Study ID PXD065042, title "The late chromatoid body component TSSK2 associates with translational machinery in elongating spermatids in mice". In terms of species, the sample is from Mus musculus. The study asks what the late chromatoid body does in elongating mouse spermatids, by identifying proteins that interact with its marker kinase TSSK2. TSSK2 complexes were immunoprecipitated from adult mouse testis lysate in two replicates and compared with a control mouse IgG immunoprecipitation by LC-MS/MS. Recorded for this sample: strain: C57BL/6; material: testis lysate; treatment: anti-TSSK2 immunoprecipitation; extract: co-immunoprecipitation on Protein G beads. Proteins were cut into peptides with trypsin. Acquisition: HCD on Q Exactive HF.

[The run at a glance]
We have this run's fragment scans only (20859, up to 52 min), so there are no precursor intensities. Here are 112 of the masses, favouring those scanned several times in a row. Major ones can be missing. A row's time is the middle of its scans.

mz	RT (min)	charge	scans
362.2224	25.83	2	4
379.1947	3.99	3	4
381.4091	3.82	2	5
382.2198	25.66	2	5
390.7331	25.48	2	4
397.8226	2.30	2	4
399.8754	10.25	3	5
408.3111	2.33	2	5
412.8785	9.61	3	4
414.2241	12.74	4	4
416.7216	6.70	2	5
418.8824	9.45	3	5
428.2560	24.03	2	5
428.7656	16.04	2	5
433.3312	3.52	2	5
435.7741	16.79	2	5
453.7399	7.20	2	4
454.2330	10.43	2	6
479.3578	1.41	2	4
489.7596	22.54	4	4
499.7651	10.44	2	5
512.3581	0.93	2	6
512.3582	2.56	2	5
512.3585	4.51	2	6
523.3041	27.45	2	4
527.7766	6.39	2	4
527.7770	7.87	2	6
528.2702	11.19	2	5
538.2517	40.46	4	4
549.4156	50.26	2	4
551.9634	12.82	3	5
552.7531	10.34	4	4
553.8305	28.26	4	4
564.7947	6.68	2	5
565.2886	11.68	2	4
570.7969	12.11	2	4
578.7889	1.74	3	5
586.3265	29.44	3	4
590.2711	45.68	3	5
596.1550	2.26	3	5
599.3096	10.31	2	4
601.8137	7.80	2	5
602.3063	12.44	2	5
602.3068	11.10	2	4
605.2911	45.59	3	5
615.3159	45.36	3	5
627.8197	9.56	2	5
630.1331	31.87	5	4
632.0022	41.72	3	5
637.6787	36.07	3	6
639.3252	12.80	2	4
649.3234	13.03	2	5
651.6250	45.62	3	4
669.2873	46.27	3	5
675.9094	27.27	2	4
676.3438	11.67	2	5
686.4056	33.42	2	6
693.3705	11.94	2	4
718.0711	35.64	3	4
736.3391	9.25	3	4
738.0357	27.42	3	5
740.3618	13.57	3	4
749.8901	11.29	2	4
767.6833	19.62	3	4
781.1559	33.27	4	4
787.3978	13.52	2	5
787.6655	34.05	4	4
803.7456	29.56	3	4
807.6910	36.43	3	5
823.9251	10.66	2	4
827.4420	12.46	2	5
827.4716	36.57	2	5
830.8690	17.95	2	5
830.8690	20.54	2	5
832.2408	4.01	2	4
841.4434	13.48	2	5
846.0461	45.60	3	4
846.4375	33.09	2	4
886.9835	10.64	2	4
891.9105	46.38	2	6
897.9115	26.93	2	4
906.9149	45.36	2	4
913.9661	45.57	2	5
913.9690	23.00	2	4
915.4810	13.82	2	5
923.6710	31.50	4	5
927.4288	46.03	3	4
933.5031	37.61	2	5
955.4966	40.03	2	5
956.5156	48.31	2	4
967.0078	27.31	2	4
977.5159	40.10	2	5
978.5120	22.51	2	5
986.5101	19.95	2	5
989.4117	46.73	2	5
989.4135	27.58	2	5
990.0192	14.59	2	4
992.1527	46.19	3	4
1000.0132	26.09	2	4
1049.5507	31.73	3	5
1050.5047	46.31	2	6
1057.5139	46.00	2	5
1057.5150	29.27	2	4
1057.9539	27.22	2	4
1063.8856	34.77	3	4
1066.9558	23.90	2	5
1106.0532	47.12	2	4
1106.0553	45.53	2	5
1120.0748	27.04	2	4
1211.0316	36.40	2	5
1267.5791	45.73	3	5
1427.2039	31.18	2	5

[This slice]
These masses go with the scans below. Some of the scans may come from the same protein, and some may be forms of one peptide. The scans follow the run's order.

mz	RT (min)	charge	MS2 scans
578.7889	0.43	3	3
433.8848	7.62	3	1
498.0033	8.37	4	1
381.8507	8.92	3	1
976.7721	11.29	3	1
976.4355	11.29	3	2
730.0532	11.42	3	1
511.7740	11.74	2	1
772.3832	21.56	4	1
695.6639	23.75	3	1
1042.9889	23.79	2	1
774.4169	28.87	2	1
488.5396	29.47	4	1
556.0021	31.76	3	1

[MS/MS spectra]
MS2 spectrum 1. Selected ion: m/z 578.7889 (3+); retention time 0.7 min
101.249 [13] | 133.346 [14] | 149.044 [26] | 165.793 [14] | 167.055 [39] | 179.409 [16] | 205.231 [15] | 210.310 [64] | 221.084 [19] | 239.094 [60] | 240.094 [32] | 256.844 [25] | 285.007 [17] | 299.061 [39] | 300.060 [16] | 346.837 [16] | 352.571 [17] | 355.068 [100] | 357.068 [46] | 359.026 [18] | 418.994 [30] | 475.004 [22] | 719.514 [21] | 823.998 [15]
Top hit: unknown

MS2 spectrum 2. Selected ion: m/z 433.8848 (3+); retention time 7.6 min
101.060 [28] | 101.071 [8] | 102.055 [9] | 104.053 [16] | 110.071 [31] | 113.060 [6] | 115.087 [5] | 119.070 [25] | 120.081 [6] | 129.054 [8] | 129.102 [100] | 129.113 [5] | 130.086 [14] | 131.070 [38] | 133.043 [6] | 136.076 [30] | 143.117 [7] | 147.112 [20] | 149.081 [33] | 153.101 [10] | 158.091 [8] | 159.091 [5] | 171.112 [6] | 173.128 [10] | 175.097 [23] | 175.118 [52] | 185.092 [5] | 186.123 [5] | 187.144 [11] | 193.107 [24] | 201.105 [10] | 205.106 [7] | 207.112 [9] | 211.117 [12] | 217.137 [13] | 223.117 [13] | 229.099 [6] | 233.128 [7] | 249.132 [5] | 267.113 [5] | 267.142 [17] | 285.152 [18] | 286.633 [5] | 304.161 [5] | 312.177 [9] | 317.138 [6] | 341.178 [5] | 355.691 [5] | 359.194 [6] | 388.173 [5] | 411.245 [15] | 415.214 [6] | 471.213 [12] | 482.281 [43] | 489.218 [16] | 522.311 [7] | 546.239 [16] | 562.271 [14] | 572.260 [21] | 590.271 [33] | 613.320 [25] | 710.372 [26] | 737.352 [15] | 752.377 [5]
Top hit: RC(cam)ATTPMAVHR (confident)
Assignments: 104.053 [immonium M] | 110.071 [immonium H] | 129.113 [a1] | 133.043 [immonium C(cam)] | 158.091 [y1-NH3] | 175.118 [y1] | 233.128 [y4-NH3 2+] | 286.633 [b5-H2O 2+] | 312.177 [y2] | 317.138 [b2] | 355.691 [y6 2+] | 388.173 [b3] | 411.245 [y3] | 471.213 [b4-H2O] | 482.281 [y4] | 489.218 [b4] | 562.271 [a5] | 572.260 [b5-H2O] | 590.271 [b5] | 613.320 [y5] | 710.372 [y6]

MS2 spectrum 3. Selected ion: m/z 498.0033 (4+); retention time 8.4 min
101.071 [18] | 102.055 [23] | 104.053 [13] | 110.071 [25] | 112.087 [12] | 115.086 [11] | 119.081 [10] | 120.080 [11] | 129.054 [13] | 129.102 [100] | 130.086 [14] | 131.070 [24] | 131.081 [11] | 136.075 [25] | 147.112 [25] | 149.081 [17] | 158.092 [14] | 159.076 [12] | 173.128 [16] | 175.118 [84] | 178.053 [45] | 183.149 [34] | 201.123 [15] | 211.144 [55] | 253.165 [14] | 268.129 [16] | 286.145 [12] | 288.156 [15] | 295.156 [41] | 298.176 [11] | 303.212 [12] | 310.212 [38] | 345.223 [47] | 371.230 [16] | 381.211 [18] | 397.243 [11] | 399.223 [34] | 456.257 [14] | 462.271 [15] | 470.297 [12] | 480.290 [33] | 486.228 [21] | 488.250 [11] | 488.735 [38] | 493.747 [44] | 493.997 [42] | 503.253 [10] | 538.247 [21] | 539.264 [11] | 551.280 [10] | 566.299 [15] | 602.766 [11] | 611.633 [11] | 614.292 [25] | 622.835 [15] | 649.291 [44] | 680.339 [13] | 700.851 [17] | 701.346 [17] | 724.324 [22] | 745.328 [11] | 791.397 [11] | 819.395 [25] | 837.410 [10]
Top hit: LSGIAAENMVVTDVYNHR (possible)
Assignments: 102.055 [immonium E] | 104.053 [immonium M] | 110.071 [immonium H] | 112.087 [immonium R-NH3] | 136.075 [immonium Y] | 158.092 [y1-NH3] | 173.128 [a2] | 175.118 [y1] | 201.123 [b2] | 295.156 [y2-NH3] | 371.230 [b4] | 493.747 [parent-NH3 4+] | 493.997 [parent-NH3 4+ isotope]

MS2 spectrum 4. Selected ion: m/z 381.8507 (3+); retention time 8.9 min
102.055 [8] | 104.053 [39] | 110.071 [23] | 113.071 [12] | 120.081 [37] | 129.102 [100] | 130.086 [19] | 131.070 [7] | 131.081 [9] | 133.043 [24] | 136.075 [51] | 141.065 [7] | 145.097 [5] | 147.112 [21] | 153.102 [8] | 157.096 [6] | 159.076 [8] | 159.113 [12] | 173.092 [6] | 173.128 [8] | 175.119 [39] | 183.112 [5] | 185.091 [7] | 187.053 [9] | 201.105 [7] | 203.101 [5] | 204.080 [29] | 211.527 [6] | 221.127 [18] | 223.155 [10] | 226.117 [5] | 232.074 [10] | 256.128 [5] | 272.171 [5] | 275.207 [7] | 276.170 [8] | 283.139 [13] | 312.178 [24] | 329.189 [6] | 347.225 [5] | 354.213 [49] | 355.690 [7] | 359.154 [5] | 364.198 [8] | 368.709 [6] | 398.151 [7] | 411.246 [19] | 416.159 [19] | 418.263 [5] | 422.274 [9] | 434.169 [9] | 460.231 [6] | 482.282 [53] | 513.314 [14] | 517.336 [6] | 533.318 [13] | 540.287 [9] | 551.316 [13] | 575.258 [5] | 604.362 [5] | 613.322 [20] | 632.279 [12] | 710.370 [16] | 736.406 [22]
Compared with scan 2, this peptide measures about 156.10 Da lighter. The peaks in common include that scan's y1, y2, y3, y4, y5, y6 and y6 2+. Moved by the same mass: that scan's b3 to 232.074 (b2 here), b5 to 434.169 (b4 here).
Top hit: C(cam)ATTPMAVHR (confident)
Assignments: 104.053 [immonium M] | 110.071 [immonium H] | 133.043 [a1] | 175.119 [y1] | 204.080 [a2] | 232.074 [b2] | 312.178 [y2] | 355.690 [y6 2+] | 411.246 [y3] | 416.159 [b4-H2O] | 434.169 [b4] | 482.282 [y4] | 613.322 [y5] | 710.370 [y6]

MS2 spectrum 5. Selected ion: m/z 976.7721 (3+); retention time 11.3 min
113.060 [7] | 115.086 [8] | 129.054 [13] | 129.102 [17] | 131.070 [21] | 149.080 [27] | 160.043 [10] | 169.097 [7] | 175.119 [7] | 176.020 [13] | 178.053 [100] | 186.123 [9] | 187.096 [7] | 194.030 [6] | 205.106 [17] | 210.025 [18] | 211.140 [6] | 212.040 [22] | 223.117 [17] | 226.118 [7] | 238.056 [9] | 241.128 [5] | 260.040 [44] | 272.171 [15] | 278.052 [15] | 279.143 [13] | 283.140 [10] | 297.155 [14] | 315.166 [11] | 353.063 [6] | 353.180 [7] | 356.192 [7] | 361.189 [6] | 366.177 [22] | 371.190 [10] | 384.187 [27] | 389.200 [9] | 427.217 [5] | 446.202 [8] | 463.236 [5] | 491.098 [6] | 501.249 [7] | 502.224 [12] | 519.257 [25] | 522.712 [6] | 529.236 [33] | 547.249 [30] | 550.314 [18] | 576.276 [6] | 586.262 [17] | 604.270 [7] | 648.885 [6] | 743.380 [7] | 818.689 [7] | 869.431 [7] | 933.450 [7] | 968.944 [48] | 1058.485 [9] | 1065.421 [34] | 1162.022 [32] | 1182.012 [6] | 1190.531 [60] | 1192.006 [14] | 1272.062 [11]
Top hit: TGGPAYGPSSDPSTASETESEKREESNR isolated at M+2 (possible)
Assignments: 175.119 [y1] | 226.118 [internal-GPA] | 283.140 [internal-GGPA] | 356.192 [a5] | 366.177 [b5-H2O] | 384.187 [b5] | 502.224 [internal-REES] | 519.257 [a6] | 529.236 [b6-H2O] | 547.249 [b6] | 576.276 [a7] | 586.262 [b7-H2O] | 604.270 [b7] | 968.944 [y17 2+] | 1162.022 [y21 2+] | 1182.012 [y22-NH3 2+] | 1190.531 [y22 2+] | 1272.062 [y23 2+]

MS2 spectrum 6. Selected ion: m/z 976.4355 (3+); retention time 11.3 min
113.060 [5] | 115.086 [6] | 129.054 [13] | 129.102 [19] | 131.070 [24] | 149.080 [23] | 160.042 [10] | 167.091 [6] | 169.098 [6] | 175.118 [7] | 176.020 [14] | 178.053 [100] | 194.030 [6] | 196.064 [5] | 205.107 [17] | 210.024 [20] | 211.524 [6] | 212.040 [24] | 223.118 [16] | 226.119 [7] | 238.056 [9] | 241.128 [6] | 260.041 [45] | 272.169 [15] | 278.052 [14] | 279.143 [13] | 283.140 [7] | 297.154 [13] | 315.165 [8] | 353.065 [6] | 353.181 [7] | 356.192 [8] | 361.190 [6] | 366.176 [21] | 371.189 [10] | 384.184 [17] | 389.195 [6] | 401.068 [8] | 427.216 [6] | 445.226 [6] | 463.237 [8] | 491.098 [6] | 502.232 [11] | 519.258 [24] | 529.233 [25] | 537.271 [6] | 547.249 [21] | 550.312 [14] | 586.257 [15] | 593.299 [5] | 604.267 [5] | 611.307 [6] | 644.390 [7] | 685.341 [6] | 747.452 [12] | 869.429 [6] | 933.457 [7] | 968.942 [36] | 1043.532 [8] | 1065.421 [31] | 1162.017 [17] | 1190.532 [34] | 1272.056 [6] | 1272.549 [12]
Top hit: TGGPAYGPSSDPSTASETESEKREESNR isolated at M+1 (possible)
Assignments: 175.118 [y1] | 226.119 [internal-GPA] | 283.140 [internal-GGPA] | 356.192 [a5] | 366.176 [b5-H2O] | 384.184 [b5] | 519.258 [a6] | 529.233 [b6-H2O] | 547.249 [b6] | 586.257 [b7-H2O] | 604.267 [b7] | 968.942 [y17 2+] | 1162.017 [y21 2+] | 1190.532 [y22 2+] | 1272.056 [y23 2+] | 1272.549 [y23 2+ isotope]

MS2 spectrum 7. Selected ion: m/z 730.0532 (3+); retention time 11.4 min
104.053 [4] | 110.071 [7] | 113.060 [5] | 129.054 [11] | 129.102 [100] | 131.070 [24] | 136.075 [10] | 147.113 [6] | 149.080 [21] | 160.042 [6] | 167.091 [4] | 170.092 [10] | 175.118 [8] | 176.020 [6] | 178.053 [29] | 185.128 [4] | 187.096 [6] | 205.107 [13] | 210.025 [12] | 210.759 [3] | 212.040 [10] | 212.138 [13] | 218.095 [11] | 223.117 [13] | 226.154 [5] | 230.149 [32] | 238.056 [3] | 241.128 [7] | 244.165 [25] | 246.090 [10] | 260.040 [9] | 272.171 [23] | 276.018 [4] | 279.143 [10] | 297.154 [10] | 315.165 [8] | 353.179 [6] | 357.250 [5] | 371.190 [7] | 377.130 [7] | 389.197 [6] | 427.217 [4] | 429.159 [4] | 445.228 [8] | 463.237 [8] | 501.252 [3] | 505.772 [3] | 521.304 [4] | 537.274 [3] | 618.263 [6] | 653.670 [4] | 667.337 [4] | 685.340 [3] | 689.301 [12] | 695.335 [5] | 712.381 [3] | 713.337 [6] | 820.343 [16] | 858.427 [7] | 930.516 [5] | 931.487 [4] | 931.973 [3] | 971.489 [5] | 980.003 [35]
Top hit: TKPSEDSLSGQKGDSVSKLPK (probable)
Assignments: 129.102 [y1-H2O] | 147.113 [y1] | 212.138 [b2-H2O] | 226.154 [y2-H2O] | 230.149 [b2] | 244.165 [y2] | 357.250 [y3] | 429.159 [internal-PSED] | 521.304 [y10-NH3 2+] | 653.670 [y19 3+] | 858.427 [b8] | 930.516 [y9] | 931.487 [y18 2+] | 971.489 [y19-NH3 2+] | 980.003 [y19 2+]

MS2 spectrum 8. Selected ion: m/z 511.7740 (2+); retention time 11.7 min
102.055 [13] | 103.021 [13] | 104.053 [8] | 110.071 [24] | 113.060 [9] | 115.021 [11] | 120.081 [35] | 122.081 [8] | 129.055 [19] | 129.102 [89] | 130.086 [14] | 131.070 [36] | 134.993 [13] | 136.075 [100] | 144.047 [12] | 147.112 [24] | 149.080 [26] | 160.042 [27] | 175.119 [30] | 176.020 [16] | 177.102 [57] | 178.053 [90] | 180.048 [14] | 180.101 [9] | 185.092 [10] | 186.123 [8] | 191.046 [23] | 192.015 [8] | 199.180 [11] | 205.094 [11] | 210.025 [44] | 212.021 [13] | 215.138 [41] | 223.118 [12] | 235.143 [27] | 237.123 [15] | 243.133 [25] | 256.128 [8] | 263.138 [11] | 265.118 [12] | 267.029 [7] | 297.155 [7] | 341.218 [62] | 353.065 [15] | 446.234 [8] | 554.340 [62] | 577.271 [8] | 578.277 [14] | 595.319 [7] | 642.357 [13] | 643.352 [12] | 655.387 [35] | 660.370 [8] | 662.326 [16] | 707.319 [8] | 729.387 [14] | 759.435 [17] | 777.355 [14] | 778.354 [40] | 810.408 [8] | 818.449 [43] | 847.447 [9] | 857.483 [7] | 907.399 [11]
Top hit: GFYTPRPGK (confident)
Assignments: 120.081 [immonium F] | 129.102 [y1-H2O] | 130.086 [y1-NH3] | 136.075 [immonium Y] | 147.112 [y1] | 177.102 [a2] | 186.123 [y2-H2O] | 554.340 [y5] | 655.387 [y6] | 818.449 [y7]

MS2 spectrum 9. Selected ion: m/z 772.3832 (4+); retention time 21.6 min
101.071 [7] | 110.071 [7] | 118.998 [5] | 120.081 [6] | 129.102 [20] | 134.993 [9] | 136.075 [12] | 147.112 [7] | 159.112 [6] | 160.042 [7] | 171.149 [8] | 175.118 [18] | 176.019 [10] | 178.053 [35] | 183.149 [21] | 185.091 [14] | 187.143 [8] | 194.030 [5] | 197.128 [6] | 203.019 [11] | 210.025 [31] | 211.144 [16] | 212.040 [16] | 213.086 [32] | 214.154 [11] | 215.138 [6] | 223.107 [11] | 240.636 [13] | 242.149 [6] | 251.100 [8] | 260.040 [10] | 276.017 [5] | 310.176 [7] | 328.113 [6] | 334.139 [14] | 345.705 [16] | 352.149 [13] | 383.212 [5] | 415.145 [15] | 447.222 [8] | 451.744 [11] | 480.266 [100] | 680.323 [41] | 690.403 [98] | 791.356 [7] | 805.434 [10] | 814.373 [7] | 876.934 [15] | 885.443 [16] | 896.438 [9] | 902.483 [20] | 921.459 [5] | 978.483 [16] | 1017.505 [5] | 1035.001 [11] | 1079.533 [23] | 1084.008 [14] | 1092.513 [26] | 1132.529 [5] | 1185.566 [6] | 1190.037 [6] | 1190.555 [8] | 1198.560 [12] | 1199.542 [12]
Top hit: QLSIDTRPFRPASEGNPSDDPDPLPAHR isolated at M+1 (probable)
Assignments: 101.071 [a1] | 110.071 [immonium H] | 120.081 [immonium F] | 175.118 [y1] | 183.149 [internal-PL-CO] | 185.091 [internal-PS] | 211.144 [internal-PL] | 213.086 [internal-DP] | 214.154 [a2] | 240.636 [y4 2+] | 242.149 [b2] | 328.113 [internal-DDP] | 345.705 [y6 2+] | 383.212 [y3] | 415.145 [internal-PSDD] | 451.744 [y8 2+] | 480.266 [y4] | 690.403 [y6] | 805.434 [y7] | 876.934 [b16-NH3 2+] | 885.443 [b16 2+] | 902.483 [y8] | 1017.505 [y9] | 1035.001 [b19 2+] | 1084.008 [b20-NH3 2+] | 1092.513 [b20 2+] | 1132.529 [y10] | 1190.037 [b22-NH3 2+] | 1198.560 [b22 2+]

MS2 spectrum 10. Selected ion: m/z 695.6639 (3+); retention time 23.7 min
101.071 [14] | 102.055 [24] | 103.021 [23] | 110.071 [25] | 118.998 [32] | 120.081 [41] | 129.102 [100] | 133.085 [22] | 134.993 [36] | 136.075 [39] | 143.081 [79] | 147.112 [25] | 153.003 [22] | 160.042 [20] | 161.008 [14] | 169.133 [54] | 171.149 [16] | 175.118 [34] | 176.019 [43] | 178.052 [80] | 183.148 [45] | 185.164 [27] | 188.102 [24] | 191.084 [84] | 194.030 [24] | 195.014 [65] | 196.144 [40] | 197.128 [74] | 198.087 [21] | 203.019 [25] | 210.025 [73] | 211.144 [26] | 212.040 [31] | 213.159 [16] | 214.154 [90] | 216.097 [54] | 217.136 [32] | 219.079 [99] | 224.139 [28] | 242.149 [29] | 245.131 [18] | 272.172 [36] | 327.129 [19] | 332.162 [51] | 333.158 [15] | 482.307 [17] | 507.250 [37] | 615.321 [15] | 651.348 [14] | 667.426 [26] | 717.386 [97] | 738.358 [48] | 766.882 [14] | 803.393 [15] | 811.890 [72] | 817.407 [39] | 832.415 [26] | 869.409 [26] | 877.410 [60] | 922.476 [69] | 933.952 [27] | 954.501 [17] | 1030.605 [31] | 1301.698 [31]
Top hit: SMIMFGSQENKDPLSASSR (probable)
Assignments: 101.071 [immonium Q] | 102.055 [immonium E] | 120.081 [immonium F] | 175.118 [y1] | 191.084 [a2] | 219.079 [b2] | 332.162 [b3] | 507.250 [y5] | 717.386 [y7] | 738.358 [y14 2+] | 811.890 [y15 2+] | 832.415 [y8] | 877.410 [y16 2+] | 933.952 [y17 2+]

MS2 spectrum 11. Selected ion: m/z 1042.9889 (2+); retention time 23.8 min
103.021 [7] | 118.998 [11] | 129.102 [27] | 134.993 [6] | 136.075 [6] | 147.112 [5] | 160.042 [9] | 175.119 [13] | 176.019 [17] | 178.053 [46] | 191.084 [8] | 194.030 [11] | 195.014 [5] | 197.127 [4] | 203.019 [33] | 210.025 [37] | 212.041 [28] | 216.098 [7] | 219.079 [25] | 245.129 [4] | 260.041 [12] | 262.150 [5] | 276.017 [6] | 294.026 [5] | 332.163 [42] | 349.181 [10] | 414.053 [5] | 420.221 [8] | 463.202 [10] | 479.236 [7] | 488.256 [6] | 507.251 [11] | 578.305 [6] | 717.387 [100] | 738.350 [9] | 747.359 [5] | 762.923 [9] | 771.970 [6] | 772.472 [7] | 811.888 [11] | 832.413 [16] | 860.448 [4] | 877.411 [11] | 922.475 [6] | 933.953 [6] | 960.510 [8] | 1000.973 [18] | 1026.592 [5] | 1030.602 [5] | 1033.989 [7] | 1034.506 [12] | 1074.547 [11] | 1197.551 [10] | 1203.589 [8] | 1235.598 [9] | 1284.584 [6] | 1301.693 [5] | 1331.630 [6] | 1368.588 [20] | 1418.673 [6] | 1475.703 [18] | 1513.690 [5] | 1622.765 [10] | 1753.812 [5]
Same neutral mass as scan 10, in a different charge state and at about the same time. The peaks in common include that scan's y1, y5, y7, y8, y14 2+, y15 2+, y16 2+ and y17 2+.
Top hit: SMIMFGSQENKDPLSASSR (confident)
Assignments: 175.119 [y1] | 191.084 [a2] | 216.098 [internal-SQ] | 219.079 [b2] | 245.129 [internal-MI] | 262.150 [y2] | 332.163 [b3] | 349.181 [y3] | 420.221 [y4] | 463.202 [b4] | 507.251 [y5] | 717.387 [y7] | 738.350 [y14 2+] | 811.888 [y15 2+] | 832.413 [y8] | 877.411 [y16 2+] | 933.953 [y17 2+] | 960.510 [y9] | 1033.989 [parent-H2O 2+] | 1074.547 [y10] | 1203.589 [y11] | 1368.588 [b12] | 1418.673 [y13] | 1475.703 [y14] | 1622.765 [y15] | 1753.812 [y16]

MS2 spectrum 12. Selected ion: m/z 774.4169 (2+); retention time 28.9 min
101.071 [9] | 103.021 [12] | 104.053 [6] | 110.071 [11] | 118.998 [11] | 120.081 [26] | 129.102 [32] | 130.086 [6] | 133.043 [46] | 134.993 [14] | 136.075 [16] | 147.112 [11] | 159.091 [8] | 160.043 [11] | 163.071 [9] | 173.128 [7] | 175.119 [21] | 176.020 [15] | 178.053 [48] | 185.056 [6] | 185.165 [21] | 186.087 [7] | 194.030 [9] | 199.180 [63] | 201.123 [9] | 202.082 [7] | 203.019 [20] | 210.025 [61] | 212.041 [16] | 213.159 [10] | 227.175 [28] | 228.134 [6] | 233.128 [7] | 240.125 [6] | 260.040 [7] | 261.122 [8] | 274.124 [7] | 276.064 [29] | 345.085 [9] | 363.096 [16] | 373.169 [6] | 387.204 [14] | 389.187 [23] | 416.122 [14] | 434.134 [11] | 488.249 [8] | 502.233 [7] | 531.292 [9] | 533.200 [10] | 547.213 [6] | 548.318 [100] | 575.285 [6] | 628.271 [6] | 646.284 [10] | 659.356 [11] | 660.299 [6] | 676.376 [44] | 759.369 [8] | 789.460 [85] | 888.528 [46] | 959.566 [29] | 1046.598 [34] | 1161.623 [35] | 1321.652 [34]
Top hit: LLC(cam)DSAVLQPYLR (confident)
Assignments: 101.071 [immonium Q] | 133.043 [immonium C(cam)] | 136.075 [immonium Y] | 175.119 [y1] | 185.165 [internal-VL-CO] | 199.180 [a2] | 213.159 [internal-VL] | 227.175 [b2] | 233.128 [internal-PY-CO] | 261.122 [internal-PY] | 276.064 [internal-C(cam)D] | 345.085 [internal-C(cam)DS-H2O] | 363.096 [internal-C(cam)DS] | 373.169 [internal-DSAV] | 387.204 [b3] | 434.134 [internal-C(cam)DSA] | 502.233 [b4] | 531.292 [y4-NH3] | 548.318 [y4] | 660.299 [b6] | 676.376 [y5] | 759.369 [b7] | 789.460 [y6] | 888.528 [y7] | 959.566 [y8] | 1046.598 [y9] | 1161.623 [y10] | 1321.652 [y11]

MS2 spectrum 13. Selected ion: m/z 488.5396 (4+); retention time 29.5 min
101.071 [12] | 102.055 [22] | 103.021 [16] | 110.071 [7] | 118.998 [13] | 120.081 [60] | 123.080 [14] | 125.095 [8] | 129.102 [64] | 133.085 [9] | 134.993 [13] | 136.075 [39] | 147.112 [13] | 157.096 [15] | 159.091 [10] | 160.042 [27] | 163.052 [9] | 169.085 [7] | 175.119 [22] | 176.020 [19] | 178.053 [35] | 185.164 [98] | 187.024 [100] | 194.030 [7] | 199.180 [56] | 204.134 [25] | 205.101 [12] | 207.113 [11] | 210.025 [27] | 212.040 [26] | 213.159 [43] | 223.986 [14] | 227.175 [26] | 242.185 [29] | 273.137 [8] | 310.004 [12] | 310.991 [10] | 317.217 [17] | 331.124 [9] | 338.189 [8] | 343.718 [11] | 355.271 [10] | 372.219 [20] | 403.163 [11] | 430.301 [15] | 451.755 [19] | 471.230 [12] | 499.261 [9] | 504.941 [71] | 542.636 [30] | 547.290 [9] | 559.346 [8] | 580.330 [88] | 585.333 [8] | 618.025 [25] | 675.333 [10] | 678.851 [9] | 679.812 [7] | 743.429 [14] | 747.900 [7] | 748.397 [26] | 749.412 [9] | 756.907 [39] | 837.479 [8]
Top hit: VLLLPLERDSELLRER (probable)
Assignments: 102.055 [immonium E] | 175.119 [y1] | 185.164 [a2] | 213.159 [b2] | 343.718 [y5 2+] | 451.755 [y7 2+] | 504.941 [y12 3+] | 542.636 [y13 3+] | 580.330 [y14 3+] | 618.025 [y15 3+] | 747.900 [y12-H2O 2+] | 748.397 [y12-NH3 2+] | 756.907 [y12 2+]

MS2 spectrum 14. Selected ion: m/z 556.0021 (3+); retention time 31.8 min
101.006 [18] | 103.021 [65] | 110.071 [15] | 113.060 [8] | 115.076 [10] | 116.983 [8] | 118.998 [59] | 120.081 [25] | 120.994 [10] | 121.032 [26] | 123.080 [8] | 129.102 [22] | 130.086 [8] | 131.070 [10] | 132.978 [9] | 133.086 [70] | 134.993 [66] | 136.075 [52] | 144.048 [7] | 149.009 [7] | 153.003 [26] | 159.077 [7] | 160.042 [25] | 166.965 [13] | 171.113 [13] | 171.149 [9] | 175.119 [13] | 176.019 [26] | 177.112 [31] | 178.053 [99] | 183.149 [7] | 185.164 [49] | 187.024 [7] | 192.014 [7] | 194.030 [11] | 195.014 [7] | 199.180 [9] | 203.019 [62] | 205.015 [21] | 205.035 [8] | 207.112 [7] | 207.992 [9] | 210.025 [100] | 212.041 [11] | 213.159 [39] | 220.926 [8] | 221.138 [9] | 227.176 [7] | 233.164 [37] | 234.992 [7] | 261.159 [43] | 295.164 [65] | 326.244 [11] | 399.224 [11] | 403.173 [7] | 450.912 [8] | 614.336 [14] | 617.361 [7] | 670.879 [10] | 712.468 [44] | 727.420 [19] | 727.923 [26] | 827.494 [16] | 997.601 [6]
Compared with scan 13, this peptide measures about 285.14 Da lighter. Recurring here: scan 13's b2 and y1. Shifted by that mass, divided by the ion's charge: scan 13's y12 2+ to 614.336 (y10 2+ here).
Top hit: VLLLPLERDSELLR (probable)
Assignments: 175.119 [y1] | 185.164 [a2] | 213.159 [b2] | 326.244 [b3] | 614.336 [y10 2+] | 617.361 [y5] | 670.879 [y11 2+] | 727.420 [y12 2+] | 727.923 [y12 2+ isotope]

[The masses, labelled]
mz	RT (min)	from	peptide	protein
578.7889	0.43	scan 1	unassigned	-
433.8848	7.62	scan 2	RC(cam)ATTPMAVHR	Ubr5
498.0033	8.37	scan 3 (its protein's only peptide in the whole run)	LSGIAAENMVVTDVYNHR (only a guess)	Usp4, if the peptide is right (rests on one peptide)
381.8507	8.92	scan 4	C(cam)ATTPMAVHR	Ubr5
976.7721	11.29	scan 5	TGGPAYGPSSDPSTASETESEKREESNR isolated at M+2 (uncertain)	Fxr2, if the peptide is right
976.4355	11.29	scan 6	TGGPAYGPSSDPSTASETESEKREESNR isolated at M+1 (uncertain)	Fxr2, if the peptide is right
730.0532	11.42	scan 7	TKPSEDSLSGQKGDSVSKLPK	Fxr2
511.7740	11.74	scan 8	GFYTPRPGK	Ubr5
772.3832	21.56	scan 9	QLSIDTRPFRPASEGNPSDDPDPLPAHR isolated at M+1	Ubr5
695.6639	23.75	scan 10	SMIMFGSQENKDPLSASSR	Ubr5
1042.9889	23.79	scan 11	SMIMFGSQENKDPLSASSR	Ubr5
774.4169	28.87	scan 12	LLC(cam)DSAVLQPYLR	Ubr5
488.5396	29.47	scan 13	VLLLPLERDSELLRER	a variant or close relative of Ubr5
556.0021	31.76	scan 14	VLLLPLERDSELLR	a variant or close relative of Ubr5

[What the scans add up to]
- Scans 2, 4, 8, 9, 10, 11, 12, 13 and 14: 8 peptides of E3 ubiquitin-protein ligase UBR5 (Ubr5, Q80TP3) or of its close relatives.